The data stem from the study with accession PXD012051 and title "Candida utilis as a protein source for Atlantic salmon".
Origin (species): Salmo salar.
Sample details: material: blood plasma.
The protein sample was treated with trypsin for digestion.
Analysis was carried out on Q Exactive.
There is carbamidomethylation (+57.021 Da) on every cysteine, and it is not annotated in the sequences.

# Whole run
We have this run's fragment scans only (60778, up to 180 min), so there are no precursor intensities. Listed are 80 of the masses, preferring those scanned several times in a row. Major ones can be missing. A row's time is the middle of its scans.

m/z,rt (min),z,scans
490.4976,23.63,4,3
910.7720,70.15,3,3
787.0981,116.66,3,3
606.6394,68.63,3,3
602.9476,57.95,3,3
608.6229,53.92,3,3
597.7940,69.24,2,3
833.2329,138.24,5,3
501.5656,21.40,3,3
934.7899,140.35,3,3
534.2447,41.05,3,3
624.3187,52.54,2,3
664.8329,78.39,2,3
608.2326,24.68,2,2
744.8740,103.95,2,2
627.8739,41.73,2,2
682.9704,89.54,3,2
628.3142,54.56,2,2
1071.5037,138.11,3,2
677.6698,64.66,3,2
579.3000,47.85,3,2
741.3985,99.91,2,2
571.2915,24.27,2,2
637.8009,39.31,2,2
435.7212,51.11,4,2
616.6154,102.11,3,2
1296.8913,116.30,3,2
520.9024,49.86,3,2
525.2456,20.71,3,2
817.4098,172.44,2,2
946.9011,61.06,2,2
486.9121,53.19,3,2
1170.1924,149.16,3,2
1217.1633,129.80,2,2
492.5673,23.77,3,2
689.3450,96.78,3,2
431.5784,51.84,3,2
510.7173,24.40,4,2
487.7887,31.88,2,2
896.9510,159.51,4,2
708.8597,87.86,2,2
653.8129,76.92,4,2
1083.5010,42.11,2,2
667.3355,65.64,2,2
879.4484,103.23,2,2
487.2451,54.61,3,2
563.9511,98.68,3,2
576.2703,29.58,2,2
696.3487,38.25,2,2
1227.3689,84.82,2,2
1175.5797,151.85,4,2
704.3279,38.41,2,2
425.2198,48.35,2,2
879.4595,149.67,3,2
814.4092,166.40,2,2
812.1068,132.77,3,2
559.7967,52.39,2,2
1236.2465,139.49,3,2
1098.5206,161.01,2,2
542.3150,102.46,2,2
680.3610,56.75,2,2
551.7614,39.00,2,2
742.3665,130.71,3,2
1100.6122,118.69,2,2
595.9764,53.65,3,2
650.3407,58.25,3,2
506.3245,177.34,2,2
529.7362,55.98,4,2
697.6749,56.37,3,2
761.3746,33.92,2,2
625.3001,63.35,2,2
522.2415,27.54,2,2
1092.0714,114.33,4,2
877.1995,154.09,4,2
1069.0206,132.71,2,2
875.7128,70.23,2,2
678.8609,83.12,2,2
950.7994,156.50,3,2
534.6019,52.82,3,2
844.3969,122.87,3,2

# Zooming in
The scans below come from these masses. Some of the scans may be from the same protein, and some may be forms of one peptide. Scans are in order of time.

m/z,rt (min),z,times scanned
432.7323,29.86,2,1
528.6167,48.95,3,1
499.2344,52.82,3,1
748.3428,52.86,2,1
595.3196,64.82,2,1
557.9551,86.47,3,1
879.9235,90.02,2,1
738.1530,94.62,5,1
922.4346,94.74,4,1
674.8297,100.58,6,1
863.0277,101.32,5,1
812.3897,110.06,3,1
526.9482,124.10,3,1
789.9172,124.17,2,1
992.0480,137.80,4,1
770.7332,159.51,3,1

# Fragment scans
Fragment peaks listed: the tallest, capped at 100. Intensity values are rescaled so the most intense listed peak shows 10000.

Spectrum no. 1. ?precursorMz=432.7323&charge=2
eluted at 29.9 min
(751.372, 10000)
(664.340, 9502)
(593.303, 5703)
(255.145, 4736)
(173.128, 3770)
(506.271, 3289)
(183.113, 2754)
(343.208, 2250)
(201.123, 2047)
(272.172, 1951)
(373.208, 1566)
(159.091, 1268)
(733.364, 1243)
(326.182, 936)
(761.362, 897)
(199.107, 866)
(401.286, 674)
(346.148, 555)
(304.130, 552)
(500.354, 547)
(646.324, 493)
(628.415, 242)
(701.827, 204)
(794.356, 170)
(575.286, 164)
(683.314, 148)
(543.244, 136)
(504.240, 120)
Peptide candidates: {"LSASYAPR": "99%"}
Source protein: LOW QUALITY PROTEIN: complement C3 (LOC106586139, A0A1S3PMF1)
Fragment annotation:
272.172 y2 +PR
343.208 y3 +A
506.271 y4 +Y
664.340 y6 +AS
751.372 y7 +S
201.123 b2 +LS
255.145 y2-NH3
326.182 y3-NH3
646.324 y6-H2O
733.364 y7-H2O
183.113 b2-H2O
504.240 b5-H2O
575.286 b6-H2O
173.128 a2

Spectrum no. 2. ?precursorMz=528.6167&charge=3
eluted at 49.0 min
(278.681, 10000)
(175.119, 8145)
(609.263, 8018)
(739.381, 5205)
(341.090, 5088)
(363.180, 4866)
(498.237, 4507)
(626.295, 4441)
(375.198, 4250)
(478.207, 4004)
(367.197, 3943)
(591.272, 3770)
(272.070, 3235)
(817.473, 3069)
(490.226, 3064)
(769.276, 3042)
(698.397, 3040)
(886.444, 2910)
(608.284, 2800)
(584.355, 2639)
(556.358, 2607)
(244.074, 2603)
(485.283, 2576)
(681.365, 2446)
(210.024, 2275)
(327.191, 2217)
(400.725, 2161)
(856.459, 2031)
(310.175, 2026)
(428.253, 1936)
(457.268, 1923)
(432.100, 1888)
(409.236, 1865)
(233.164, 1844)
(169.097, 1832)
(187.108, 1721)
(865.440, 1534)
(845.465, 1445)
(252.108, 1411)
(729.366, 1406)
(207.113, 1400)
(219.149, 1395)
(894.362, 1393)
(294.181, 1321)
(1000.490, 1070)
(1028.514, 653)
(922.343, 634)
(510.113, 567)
Peptide candidates: {"RKEAVNFIQMGYK": "99%"}
Source protein: LOW QUALITY PROTEIN: complement C3 (LOC106586139, A0A1S3PMF1)
Fragment annotation:
310.175 y2 +YK
367.197 y3 +G
498.237 y4 +M
626.295 y5 +Q
739.381 y6 +I
886.444 y7 +F
1000.490 y8 +N
485.283 b4
584.355 b5 +V
698.397 b6 +N
845.465 b7 +F
609.263 y5-NH3
681.365 b6-NH3
556.358 a5
428.253 internal-KEAV

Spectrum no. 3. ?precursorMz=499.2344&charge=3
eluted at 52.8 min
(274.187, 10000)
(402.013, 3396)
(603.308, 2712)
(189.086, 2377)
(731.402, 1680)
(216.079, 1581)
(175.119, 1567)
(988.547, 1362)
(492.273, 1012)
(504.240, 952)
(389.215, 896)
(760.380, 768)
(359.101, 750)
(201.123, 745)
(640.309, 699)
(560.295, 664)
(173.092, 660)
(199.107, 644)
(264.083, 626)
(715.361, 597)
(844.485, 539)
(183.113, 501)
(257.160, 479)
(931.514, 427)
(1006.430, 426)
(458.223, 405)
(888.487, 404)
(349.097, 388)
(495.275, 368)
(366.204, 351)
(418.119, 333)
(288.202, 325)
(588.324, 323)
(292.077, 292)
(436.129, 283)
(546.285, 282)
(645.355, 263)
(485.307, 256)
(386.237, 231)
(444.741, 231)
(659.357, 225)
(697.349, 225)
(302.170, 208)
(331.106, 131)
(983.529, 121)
Peptide candidates: {"DTCMGSLKVDDVR": "99%"}
Source protein: LOW QUALITY PROTEIN: complement C3 (LOC106586139, A0A1S3PMF1)
Fragment annotation:
175.119 y1 +R
274.187 y2 +V
389.215 y3 +D
504.240 y4 +D
603.308 y5 +V
731.402 y6 +K
366.204 y6++
844.485 y7 +L
931.514 y8 +S
988.547 y9 +G
560.295 y10++ +M
640.309 y11++ +C
257.160 y2-NH3
359.101 b3-H2O
189.086 a2
183.113 internal-SL-H2O
201.123 internal-SL
264.083 internal-CM-CO
292.077 internal-CM
349.097 internal-CMG
386.237 internal-GSLK
436.129 internal-CMGS
458.223 internal-KVDD

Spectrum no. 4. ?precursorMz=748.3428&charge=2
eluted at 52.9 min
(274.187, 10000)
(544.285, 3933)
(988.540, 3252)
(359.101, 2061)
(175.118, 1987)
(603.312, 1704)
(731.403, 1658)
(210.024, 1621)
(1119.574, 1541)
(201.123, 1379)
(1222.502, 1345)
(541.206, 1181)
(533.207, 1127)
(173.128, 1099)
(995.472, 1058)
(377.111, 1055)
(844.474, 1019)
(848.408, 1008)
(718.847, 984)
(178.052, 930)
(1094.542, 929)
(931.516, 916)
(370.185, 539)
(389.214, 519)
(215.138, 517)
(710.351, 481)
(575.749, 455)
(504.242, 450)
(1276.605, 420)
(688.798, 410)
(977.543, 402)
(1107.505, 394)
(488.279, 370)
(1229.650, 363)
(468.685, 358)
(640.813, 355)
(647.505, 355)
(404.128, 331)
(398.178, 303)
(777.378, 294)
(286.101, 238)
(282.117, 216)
Same neutral mass as scan 3, at another charge and at about the same time. Recurring here: scan 3's y1, y2, y3, y4, y5, y6, y8 and y9.
Peptide candidates: {"DTCMGSLKVDDVR": "90%"}
Source protein: LOW QUALITY PROTEIN: complement C3 (LOC106586139, A0A1S3PMF1)
Fragment annotation:
175.118 y1 +R
274.187 y2 +V
389.214 y3 +D
504.242 y4 +D
603.312 y5 +V
731.403 y6 +K
931.516 y8 +SL
988.540 y9 +G
1119.574 y10 +M
377.111 b3 +DTC
1222.502 b11
359.101 b3-H2O
173.128 internal-SL-CO
201.123 internal-SL

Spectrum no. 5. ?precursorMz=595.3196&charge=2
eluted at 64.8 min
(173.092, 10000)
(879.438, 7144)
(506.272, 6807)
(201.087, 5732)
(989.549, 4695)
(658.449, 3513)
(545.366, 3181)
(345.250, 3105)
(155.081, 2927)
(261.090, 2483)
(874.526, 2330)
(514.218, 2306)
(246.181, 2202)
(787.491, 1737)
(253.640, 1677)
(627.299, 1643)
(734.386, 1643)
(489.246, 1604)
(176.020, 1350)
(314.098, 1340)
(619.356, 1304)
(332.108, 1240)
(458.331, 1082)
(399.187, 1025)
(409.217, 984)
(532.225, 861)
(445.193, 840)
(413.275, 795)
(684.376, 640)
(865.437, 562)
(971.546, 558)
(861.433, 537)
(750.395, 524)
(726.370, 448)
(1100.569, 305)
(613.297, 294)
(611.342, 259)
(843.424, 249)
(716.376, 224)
Peptide candidates: {"AEDSELSIVVK": "99%"}
Source protein: LOW QUALITY PROTEIN: complement C3 (LOC106586139, A0A1S3PMF1)
Fragment annotation:
246.181 y2 +VK
345.250 y3 +V
458.331 y4 +I
545.366 y5 +S
658.449 y6 +L
787.491 y7 +E
874.526 y8 +S
989.549 y9 +D
201.087 b2 +AE
971.546 y9-H2O
173.092 a2
314.098 internal-EDS-H2O
332.108 internal-EDS
413.275 internal-LSIV
445.193 internal-DSEL

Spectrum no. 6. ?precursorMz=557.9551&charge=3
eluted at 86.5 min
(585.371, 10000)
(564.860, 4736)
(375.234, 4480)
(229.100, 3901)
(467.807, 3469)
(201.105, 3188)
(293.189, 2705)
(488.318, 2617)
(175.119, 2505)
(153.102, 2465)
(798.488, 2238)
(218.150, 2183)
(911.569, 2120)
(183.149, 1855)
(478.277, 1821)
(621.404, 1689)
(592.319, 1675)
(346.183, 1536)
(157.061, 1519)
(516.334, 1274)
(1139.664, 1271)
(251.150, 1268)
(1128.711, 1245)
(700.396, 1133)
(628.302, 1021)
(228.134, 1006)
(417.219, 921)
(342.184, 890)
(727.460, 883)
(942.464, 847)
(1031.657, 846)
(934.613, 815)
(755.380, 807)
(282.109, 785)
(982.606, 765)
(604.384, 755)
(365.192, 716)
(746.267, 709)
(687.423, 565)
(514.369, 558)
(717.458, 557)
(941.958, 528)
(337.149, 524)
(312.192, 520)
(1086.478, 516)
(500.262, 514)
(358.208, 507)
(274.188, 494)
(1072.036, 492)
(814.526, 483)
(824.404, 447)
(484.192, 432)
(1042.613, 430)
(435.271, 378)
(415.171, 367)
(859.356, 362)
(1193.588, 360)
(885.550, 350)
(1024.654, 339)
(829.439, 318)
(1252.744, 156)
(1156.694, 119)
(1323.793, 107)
Peptide candidates: {"AILHNYMEDPITVR": "99%"}
Source protein: LOW QUALITY PROTEIN: complement C3 (LOC106586139, A0A1S3PMF1)
Fragment annotation:
175.119 y1 +R
274.188 y2 +V
375.234 y3 +T
488.318 y4 +I
585.371 y5 +P
293.189 y5++
700.396 y6 +D
829.439 y7 +E
435.271 b4
358.208 y3-NH3
942.464 y8-H2O
312.192 internal-PIT
365.192 internal-LHN
415.171 internal-HNY
478.277 internal-ILHN

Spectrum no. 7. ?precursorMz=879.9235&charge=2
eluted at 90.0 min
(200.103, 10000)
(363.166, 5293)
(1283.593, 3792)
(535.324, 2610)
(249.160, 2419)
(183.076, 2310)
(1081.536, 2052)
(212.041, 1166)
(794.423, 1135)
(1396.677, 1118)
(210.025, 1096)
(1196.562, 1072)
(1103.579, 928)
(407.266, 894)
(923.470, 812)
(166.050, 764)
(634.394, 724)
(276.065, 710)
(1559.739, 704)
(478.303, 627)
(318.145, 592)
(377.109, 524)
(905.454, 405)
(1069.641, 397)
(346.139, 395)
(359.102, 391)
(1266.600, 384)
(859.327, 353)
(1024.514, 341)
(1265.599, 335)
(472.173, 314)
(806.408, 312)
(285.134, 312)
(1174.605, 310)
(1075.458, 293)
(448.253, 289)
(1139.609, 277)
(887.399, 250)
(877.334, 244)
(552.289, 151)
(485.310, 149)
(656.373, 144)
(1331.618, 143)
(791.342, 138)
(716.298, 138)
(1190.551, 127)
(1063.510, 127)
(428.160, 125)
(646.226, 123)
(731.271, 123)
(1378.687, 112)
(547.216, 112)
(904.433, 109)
Peptide candidates: {"AQYISDGTECVGAFLK": "99%"}
Source protein: LOW QUALITY PROTEIN: complement C3 (LOC106586139, A0A1S3PMF1)
Fragment annotation:
407.266 y3 +FLK
478.303 y4 +A
535.324 y5 +G
634.394 y6 +V
794.423 y7 +C
923.470 y8 +E
1024.514 y9 +T
1081.536 y10 +G
1196.562 y11 +D
1283.593 y12 +S
1396.677 y13 +I
1559.739 y14 +Y
200.103 b2 +AQ
363.166 b3 +Y
905.454 y8-H2O
183.076 b2-NH3
346.139 b3-NH3

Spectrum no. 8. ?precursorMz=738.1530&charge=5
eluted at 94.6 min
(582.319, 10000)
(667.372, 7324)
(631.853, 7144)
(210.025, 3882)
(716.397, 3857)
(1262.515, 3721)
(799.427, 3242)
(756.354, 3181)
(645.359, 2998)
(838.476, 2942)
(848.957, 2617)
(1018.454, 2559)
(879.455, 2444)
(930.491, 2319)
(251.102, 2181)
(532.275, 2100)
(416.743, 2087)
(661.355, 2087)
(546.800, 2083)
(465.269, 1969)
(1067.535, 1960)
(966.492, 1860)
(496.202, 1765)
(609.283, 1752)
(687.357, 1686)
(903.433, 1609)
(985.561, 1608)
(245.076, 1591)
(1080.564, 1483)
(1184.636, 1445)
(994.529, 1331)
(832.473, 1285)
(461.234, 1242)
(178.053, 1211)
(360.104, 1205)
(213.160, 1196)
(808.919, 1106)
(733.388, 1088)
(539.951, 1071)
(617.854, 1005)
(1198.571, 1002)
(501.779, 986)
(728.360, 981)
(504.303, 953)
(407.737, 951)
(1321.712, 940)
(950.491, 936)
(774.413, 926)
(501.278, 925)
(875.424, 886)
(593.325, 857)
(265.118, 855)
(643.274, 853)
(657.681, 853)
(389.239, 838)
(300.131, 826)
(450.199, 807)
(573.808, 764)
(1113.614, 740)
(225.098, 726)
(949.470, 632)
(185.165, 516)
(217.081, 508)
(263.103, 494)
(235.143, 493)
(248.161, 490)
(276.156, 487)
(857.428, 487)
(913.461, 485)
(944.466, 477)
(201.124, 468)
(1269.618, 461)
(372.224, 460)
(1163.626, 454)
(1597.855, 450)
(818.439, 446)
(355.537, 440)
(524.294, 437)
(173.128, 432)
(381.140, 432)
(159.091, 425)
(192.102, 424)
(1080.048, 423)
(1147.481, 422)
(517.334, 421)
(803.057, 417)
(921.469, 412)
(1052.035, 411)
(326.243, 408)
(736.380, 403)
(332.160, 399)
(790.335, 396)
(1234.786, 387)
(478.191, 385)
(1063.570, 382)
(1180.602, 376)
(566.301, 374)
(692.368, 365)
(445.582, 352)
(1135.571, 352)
Peptide candidates: {"IPEGPDFFDEDYTGNQYVYLHAQFPSHKLEK selected as M+2": "95%"}
Source protein: LOW QUALITY PROTEIN: complement C3 (LOC106586139, A0A1S3PMF1)
Fragment annotation:
276.156 y2 +EK
389.239 y3 +L
517.334 y4 +K
838.476 y7 +PSH
985.561 y8 +F
1113.614 y9 +Q
1184.636 y10 +A
1321.712 y11 +H
661.355 y11++
1597.855 y13 +YL
799.427 y13++
848.957 y14++ +V
566.301 y14+++
930.491 y15++ +Y
994.529 y16++ +Q
1080.048 y18++ +GN
1269.618 y21++ +DYT
609.283 b6
756.354 b7 +F
903.433 b8 +F
1018.454 b9 +D
1147.481 b10 +E
1262.515 b11 +D
728.360 a7
875.424 a8
300.131 internal-GNQ
332.160 internal-FPS
360.104 internal-DED
496.202 internal-PEGPD
643.274 internal-PEGPDF
692.368 internal-PSHKLE

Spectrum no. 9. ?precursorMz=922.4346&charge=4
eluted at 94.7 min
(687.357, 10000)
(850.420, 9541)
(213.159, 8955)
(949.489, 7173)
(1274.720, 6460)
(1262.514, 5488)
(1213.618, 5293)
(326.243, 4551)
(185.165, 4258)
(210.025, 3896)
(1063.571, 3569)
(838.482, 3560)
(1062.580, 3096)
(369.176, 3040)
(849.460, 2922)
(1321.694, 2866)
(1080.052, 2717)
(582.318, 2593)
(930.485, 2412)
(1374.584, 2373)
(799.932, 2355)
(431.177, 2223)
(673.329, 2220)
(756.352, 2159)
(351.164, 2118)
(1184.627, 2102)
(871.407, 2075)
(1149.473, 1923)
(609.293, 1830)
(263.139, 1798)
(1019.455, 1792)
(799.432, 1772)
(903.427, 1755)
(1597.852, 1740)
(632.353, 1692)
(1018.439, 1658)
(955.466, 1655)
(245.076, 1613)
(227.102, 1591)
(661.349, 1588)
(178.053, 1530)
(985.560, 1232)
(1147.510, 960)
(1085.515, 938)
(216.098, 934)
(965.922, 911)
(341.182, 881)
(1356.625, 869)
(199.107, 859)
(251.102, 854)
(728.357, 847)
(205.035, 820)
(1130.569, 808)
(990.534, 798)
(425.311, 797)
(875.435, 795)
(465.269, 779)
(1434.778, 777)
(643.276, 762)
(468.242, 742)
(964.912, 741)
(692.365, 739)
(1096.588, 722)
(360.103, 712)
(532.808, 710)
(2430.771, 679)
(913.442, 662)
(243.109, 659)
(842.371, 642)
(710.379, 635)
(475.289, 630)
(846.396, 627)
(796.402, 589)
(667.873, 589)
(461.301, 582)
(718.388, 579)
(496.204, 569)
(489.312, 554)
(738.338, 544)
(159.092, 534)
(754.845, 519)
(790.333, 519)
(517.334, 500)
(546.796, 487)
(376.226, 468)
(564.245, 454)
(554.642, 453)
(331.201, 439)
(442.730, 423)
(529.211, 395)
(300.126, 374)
Peptide candidates: {"IPEGPDFFDEDYTGNQYVYLHAQFPSHKLEK selected as M+2": "98%"}
Source protein: LOW QUALITY PROTEIN: complement C3 (LOC106586139, A0A1S3PMF1)
Fragment annotation:
517.334 y4
838.482 y7 +PSH
985.560 y8 +F
1184.627 y10 +AQ
1321.694 y11 +H
661.349 y11++
1434.778 y12 +L
1597.852 y13 +Y
799.432 y13++
930.485 y15++ +YV
1080.052 y18++ +GNQ
1130.569 y19++ +T
609.293 b6
756.352 b7 +F
903.427 b8 +F
1018.439 b9 +D
1147.510 b10 +E
1262.514 b11 +D
1096.588 y9-NH3
738.338 b7-H2O
728.357 a7
300.126 internal-GNQ
360.103 internal-DED
496.204 internal-PEGPD
692.365 internal-PSHKLE
799.932 y13++ iso1

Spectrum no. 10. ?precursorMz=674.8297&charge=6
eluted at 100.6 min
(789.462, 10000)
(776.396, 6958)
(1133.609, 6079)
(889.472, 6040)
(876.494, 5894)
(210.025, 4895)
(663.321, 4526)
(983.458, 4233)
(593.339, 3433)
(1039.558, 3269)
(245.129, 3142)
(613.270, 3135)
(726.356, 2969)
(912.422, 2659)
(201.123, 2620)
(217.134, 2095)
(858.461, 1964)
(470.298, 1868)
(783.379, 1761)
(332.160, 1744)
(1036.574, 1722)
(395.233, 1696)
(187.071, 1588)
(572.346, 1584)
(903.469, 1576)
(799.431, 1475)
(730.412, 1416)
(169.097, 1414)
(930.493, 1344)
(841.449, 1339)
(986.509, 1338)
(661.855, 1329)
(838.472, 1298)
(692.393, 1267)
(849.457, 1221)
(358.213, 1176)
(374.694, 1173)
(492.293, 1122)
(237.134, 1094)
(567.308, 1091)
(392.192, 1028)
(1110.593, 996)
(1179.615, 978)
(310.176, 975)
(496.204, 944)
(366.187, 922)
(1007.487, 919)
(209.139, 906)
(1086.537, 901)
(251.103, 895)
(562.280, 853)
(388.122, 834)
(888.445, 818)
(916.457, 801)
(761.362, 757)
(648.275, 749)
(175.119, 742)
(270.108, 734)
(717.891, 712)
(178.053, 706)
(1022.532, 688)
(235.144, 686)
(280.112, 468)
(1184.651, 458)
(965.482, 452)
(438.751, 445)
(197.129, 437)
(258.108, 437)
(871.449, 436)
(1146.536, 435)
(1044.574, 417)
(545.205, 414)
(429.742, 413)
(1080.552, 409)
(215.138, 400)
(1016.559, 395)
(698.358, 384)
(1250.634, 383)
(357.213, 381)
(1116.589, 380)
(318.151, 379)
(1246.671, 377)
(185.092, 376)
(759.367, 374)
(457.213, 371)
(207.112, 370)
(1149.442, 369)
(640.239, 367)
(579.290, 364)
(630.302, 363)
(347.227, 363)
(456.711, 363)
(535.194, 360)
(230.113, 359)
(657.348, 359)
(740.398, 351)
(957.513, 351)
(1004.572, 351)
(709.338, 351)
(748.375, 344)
Peptide candidates: {"DIKIPEGPDFFDEDYTGNQYVYLHAQFPSHKLEK selected as M+3": "30%", "DIKIPEGPDFFDEDYTGN(+0.98)QYVYLHAQFPSHKLEK selected as M+2": "20%", "DIKIPEGPDFFDEDYTGNQ(+0.98)YVYLHAQFPSHKLEK selected as M+2": "5%"}
Source protein: LOW QUALITY PROTEIN: complement C3 (LOC106586139, A0A1S3PMF1), if the peptide is right
Fragment annotation (top candidate):
838.472 y7
1184.651 y10 +AQF
717.891 y12++ +LH
799.431 y13++ +Y
930.493 y15++ +YV
357.213 b3 +DIK
470.298 b4 +I
965.482 b9
201.123 a2

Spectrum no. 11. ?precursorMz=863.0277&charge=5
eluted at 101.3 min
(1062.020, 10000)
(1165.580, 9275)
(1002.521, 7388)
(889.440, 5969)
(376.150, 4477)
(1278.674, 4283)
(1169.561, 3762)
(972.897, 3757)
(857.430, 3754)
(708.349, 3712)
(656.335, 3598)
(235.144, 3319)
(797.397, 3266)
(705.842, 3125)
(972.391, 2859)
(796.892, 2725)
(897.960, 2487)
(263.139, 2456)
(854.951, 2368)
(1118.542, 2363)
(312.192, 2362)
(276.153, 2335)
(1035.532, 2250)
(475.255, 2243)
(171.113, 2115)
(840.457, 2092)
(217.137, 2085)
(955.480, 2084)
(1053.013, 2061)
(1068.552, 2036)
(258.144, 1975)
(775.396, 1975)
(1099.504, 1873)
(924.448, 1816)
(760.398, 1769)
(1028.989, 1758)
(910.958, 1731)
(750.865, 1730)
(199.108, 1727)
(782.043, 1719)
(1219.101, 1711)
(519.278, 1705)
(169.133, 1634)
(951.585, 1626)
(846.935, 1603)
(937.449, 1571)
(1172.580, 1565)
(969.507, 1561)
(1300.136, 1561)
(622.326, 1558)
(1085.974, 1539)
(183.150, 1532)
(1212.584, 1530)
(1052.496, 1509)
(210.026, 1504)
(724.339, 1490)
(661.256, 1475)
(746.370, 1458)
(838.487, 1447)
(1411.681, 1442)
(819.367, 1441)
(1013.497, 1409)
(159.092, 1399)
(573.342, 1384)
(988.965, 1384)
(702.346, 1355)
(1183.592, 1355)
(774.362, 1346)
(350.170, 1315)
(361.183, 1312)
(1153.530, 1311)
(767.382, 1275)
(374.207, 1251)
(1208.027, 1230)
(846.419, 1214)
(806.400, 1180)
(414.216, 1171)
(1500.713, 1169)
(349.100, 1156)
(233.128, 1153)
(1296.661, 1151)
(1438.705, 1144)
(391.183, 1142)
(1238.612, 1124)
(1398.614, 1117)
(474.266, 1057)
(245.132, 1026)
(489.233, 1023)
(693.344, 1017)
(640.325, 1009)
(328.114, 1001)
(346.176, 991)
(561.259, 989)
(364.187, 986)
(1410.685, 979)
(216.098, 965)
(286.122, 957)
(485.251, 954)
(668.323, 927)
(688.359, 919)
Peptide candidates: {"TPLYFKPGMPYDISVYVTNPDDSPAKDIDVEALHKDEK selected as M+3": "85%", "TPLYFKPGMPYDISVYVTN(+0.98)PDDSPAKDIDVEALHKDEK selected as M+2": "15%"}
Source protein: LOW QUALITY PROTEIN: complement C3 (LOC106586139, A0A1S3PMF1)
Fragment annotation (top candidate):
276.153 y2 +EK
391.183 y3 +D
519.278 y4 +K
656.335 y5 +H
840.457 y7 +AL
969.507 y8 +E
485.251 y8++
1183.592 y10 +DV
1296.661 y11 +I
897.960 y16++
955.480 y17++ +D
1118.542 y20++ +NPD
1300.136 y23++ +YVT
199.108 b2 +TP
312.192 b3 +L
475.255 b4 +Y
622.326 b5 +F
1035.532 b9
1410.685 b12 +PYD
705.842 b12++
258.144 y2-H2O
1165.580 y10-H2O
1278.674 y11-H2O
640.325 y11-NH3++
889.440 y16-NH3++
1053.013 y19-NH3++
796.892 b14-H2O++
797.397 b14-NH3++
846.419 b15-H2O++
171.113 a2
286.122 internal-PGM
328.114 internal-PDD
346.176 internal-YVT-H2O
350.170 internal-SVY
364.187 internal-YVT
374.207 internal-PLY
376.150 internal-PYD
414.216 internal-KPGM
489.233 internal-PYDI
1411.681 b12 iso1

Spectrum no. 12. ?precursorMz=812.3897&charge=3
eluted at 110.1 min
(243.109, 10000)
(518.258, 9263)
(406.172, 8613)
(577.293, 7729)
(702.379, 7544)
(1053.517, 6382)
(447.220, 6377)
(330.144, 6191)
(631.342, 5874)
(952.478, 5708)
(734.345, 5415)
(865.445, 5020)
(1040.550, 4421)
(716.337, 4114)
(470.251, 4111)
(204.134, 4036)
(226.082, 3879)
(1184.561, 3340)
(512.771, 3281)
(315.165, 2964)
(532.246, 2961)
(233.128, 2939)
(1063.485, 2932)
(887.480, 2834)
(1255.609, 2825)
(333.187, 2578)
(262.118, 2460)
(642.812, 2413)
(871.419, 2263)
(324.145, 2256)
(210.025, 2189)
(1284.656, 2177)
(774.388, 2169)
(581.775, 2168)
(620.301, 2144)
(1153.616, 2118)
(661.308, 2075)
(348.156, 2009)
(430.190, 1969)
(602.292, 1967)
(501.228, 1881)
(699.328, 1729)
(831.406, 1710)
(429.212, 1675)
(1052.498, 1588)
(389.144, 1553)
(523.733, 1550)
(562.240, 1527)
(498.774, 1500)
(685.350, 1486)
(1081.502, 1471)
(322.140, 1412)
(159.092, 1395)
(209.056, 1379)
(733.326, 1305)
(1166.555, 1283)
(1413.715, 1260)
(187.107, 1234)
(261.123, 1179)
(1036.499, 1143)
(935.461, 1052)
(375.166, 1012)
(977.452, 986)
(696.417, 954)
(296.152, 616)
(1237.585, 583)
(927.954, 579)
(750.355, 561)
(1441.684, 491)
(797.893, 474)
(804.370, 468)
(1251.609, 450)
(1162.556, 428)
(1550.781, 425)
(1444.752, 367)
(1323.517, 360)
Peptide candidates: {"NQYLTNPYSVAMTSYALANEGK": "99%"}
Source protein: LOW QUALITY PROTEIN: complement C3 (LOC106586139, A0A1S3PMF1)
Fragment annotation:
204.134 y2 +GK
447.220 y4 +NE
518.258 y5 +A
631.342 y6 +L
702.379 y7 +A
865.445 y8 +Y
952.478 y9 +S
1053.517 y10 +T
1184.561 y11 +M
1255.609 y12 +A
1441.684 y14 +SV
243.109 b2 +NQ
406.172 b3 +Y
620.301 b5 +LT
734.345 b6 +N
831.406 b7 +P
1081.502 b9 +YS
1251.609 b11 +VA
187.107 y2-NH3
315.165 y3-H2O
429.212 y4-H2O
430.190 y4-NH3
501.228 y5-NH3
685.350 y7-NH3
935.461 y9-NH3
1036.499 y10-NH3
1166.555 y11-H2O
1237.585 y12-H2O
226.082 b2-NH3
389.144 b3-NH3
602.292 b5-H2O
716.337 b6-H2O
977.452 b8-NH3
1063.485 b9-H2O
1162.556 b10-H2O
233.128 internal-PY-CO
261.123 internal-PY
322.140 internal-SYA
330.144 internal-PYS-H2O
348.156 internal-PYS
375.166 internal-NPY

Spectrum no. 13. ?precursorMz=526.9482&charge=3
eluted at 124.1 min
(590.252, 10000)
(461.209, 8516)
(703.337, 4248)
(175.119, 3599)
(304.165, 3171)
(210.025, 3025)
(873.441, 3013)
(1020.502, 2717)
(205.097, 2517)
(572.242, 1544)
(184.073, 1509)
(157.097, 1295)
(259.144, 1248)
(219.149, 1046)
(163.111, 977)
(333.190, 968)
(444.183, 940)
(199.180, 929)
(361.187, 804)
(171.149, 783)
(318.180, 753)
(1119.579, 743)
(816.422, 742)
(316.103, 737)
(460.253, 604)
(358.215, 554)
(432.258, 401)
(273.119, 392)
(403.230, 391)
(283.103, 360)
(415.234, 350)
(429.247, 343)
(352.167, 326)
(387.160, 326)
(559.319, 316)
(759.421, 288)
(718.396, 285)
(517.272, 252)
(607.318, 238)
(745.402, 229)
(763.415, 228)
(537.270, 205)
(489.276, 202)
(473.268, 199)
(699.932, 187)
Peptide candidates: {"GVGFVVFGLIEGNDR": "99%"}
Source protein: LOW QUALITY PROTEIN: complement C3 (LOC106586139, A0A1S3PMF1)
Fragment annotation:
175.119 y1 +R
461.209 y4 +GND
590.252 y5 +E
703.337 y6 +I
816.422 y7 +L
873.441 y8 +G
1020.502 y9 +F
1119.579 y10 +V
157.097 b2 +GV
361.187 b4 +GF
460.253 b5 +V
559.319 b6 +V
763.415 b8 +FG
273.119 y2-NH3
387.160 y3-NH3
444.183 y4-NH3
572.242 y5-H2O
745.402 b8-H2O
333.190 a4
432.258 a5
205.097 internal-GF
304.165 internal-VGF
318.180 internal-FGL
403.230 internal-VGFV

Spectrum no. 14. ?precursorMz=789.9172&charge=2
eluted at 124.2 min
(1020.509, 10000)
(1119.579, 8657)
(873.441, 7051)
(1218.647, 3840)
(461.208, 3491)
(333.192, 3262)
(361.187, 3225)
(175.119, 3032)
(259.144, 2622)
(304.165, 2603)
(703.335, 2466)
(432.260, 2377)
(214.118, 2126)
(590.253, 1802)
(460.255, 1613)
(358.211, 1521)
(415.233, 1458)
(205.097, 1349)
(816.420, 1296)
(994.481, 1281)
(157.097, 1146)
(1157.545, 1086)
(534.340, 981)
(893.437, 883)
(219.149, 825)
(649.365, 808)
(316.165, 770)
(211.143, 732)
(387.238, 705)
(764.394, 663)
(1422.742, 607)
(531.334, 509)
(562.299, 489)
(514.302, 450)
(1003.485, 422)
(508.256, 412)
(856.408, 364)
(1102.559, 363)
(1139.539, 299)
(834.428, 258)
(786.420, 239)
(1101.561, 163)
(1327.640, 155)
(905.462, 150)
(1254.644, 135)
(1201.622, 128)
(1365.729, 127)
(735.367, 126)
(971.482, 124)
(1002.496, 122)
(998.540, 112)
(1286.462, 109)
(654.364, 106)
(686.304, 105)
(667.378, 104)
The same neutral mass as scan 13, in a different charge state and at about the same time. Recurring here: that scan's y1, y4, y5, y6, y7, y8, y9 and y10.
Peptide candidates: {"GVGFVVFGLIEGNDR": "99%"}
Source protein: LOW QUALITY PROTEIN: complement C3 (LOC106586139, A0A1S3PMF1)
Fragment annotation:
175.119 y1 +R
461.208 y4 +GND
590.253 y5 +E
703.335 y6 +I
816.420 y7 +L
873.441 y8 +G
1020.509 y9 +F
1119.579 y10 +V
1218.647 y11 +V
1422.742 y13 +GF
157.097 b2 +GV
214.118 b3 +G
361.187 b4 +F
460.255 b5 +V
686.304 y6-NH3
856.408 y8-NH3
1002.496 y9-H2O
1003.485 y9-NH3
1101.561 y10-H2O
1102.559 y10-NH3
1201.622 y11-NH3
333.192 a4
432.260 a5
205.097 internal-GF
304.165 internal-VGF

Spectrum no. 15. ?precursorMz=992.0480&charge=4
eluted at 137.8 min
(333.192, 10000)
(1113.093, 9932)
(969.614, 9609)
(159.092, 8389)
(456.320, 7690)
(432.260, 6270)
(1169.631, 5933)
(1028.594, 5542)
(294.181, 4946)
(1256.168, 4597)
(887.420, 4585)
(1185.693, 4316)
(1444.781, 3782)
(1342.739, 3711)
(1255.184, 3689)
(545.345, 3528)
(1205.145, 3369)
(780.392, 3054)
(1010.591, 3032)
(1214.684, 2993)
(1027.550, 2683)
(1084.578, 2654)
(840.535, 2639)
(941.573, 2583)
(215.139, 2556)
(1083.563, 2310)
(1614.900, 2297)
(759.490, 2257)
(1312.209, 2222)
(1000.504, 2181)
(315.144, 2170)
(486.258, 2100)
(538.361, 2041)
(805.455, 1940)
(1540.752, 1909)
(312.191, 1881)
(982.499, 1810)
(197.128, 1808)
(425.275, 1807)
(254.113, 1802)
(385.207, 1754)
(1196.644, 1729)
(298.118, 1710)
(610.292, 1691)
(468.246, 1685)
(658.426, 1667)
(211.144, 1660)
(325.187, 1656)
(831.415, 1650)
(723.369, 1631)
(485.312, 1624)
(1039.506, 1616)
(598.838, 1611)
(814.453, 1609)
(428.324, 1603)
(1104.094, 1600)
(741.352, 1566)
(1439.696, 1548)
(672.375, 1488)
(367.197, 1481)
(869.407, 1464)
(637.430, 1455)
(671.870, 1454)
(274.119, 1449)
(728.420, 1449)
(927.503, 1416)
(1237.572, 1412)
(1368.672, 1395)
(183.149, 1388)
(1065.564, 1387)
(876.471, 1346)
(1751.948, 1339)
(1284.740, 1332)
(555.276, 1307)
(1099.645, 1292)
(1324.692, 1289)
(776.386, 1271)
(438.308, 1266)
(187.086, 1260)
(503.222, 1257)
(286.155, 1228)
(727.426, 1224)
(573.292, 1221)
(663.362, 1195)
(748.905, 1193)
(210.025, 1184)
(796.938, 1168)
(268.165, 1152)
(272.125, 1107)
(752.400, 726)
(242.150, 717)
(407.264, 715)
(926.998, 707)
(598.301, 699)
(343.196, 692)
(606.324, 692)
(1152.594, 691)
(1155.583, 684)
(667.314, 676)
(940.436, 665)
Peptide candidates: {"KITLPSSITSWQITAIGLSNTHGICVSEPLTLIVWK selected as M+1": "90%"}
Source protein: Complement C3 isoform X1 (LOC106564830, A0A1S3L7F1)
Fragment annotation:
333.192 y2 +WK
432.260 y3 +V
545.345 y4 +I
658.426 y5 +L
759.490 y6 +T
969.614 y8 +PL
485.312 y8++
1185.693 y10 +SE
1284.740 y11 +V
1444.781 y12 +C
1614.900 y14 +GI
1751.948 y15 +H
876.471 y15++
926.998 y16++ +T
1027.550 y18++ +SN
1255.184 y23++
456.320 b4
727.426 b7 +PSS
840.535 b8 +I
941.573 b9 +T
1028.594 b10 +S
1214.684 b11 +W
1342.739 b12 +Q
671.870 b12++
728.420 b13++ +I
814.453 b15++ +TA
1104.094 y20-NH3++
438.308 b4-H2O
312.191 b6-NH3++
1010.591 b10-H2O
1196.644 b11-H2O
598.838 b11-H2O++
663.362 b12-NH3++
805.455 b15-H2O++
428.324 a4
183.149 internal-LP-CO
197.128 internal-IT-H2O
211.144 internal-LP
215.139 internal-IT
242.150 internal-QI
254.113 internal-PSS-H2O
272.125 internal-PSS
274.119 internal-SW
286.155 internal-VW
315.144 internal-WQ
325.187 internal-QIT-H2O
343.196 internal-QIT
385.207 internal-LPSS
425.275 internal-ITLP
486.258 internal-PSSIT
503.222 internal-TSWQ
538.361 internal-PLTLI
573.292 internal-PSSITS
637.430 internal-PLTLIV
159.092 imm W
672.375 b12++ iso1
927.503 y16++ iso1

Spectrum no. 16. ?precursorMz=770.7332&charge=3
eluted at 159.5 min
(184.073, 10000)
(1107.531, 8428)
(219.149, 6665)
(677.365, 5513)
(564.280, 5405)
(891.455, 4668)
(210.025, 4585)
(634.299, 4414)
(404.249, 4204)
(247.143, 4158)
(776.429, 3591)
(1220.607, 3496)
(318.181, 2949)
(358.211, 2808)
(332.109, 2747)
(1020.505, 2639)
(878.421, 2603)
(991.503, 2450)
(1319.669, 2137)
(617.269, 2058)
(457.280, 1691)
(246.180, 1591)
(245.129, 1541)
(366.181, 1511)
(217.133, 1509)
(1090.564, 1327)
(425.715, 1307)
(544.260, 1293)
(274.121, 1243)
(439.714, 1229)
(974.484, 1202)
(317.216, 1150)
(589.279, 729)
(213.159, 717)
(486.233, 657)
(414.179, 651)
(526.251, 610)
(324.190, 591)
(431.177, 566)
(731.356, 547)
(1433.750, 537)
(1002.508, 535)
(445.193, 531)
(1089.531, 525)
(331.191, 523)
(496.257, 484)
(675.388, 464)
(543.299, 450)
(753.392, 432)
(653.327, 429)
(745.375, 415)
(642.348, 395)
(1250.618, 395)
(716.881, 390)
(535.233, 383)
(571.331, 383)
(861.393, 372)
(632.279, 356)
Peptide candidates: {"VFAMANPFIVISEDVLCSAVK": "99%"}
Source protein: LOW QUALITY PROTEIN: complement C3 (LOC106586139, A0A1S3PMF1)
Fragment annotation:
246.180 y2 +VK
317.216 y3 +A
404.249 y4 +S
564.280 y5 +C
677.365 y6 +L
776.429 y7 +V
891.455 y8 +D
1020.505 y9 +E
1107.531 y10 +S
1220.607 y11 +I
1319.669 y12 +V
716.881 y13++ +I
247.143 b2 +VF
318.181 b3 +A
634.299 b6 +MAN
731.356 b7 +P
878.421 b8 +F
991.503 b9 +I
1090.564 b10 +V
1089.531 y10-H2O
617.269 b6-NH3
861.393 b8-NH3
974.484 b9-NH3
219.149 a2
213.159 internal-IV
217.133 internal-PF-CO
245.129 internal-PF
274.121 internal-LC
332.109 internal-SED
358.211 internal-PFI
414.179 internal-MANP
431.177 internal-SEDV
445.193 internal-ISED
457.280 internal-PFIV

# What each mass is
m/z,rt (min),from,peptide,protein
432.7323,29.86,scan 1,LSASYAPR,LOW QUALITY PROTEIN: complement C3 (A0A1S3PMF1)
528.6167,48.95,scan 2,RKEAVNFIQMGYK,LOW QUALITY PROTEIN: complement C3 (A0A1S3PMF1)
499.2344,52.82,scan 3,DTCMGSLKVDDVR,LOW QUALITY PROTEIN: complement C3 (A0A1S3PMF1)
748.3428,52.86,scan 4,DTCMGSLKVDDVR,LOW QUALITY PROTEIN: complement C3 (A0A1S3PMF1)
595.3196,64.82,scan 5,AEDSELSIVVK,LOW QUALITY PROTEIN: complement C3 (A0A1S3PMF1)
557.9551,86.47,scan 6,AILHNYMEDPITVR,LOW QUALITY PROTEIN: complement C3 (A0A1S3PMF1)
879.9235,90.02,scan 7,AQYISDGTECVGAFLK,LOW QUALITY PROTEIN: complement C3 (A0A1S3PMF1)
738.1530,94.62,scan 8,IPEGPDFFDEDYTGNQYVYLHAQFPSHKLEK selected as M+2,LOW QUALITY PROTEIN: complement C3 (A0A1S3PMF1)
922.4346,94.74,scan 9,IPEGPDFFDEDYTGNQYVYLHAQFPSHKLEK selected as M+2,LOW QUALITY PROTEIN: complement C3 (A0A1S3PMF1)
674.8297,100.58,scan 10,DIKIPEGPDFFDEDYTGNQYVYLHAQFPSHKLEK selected as M+3 (only a guess),"LOW QUALITY PROTEIN: complement C3 (A0A1S3PMF1), if the peptide is right"
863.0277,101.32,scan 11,TPLYFKPGMPYDISVYVTNPDDSPAKDIDVEALHKDEK selected as M+3,LOW QUALITY PROTEIN: complement C3 (A0A1S3PMF1)
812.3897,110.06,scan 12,NQYLTNPYSVAMTSYALANEGK,LOW QUALITY PROTEIN: complement C3 (A0A1S3PMF1)
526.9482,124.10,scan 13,GVGFVVFGLIEGNDR,LOW QUALITY PROTEIN: complement C3 (A0A1S3PMF1)
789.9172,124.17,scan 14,GVGFVVFGLIEGNDR,LOW QUALITY PROTEIN: complement C3 (A0A1S3PMF1)
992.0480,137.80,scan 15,KITLPSSITSWQITAIGLSNTHGICVSEPLTLIVWK selected as M+1,Complement C3 isoform X1 (A0A1S3L7F1)
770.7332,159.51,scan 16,VFAMANPFIVISEDVLCSAVK,LOW QUALITY PROTEIN: complement C3 (A0A1S3PMF1)

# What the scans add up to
- Scans 1, 2, 3, 4, 5, 6, 7, 8, 9, 11, 12, 13, 14 and 16: 11 peptides of LOW QUALITY PROTEIN: complement C3 (LOC106586139, A0A1S3PMF1). These scans cover residues 90-120, 265-279, 356-393, 412-422, 550-570, 700-715, 838-851, 1028-1040, 1071-1091 and 1164-1185 of its 1649 residues. Scan 10 may belong here too.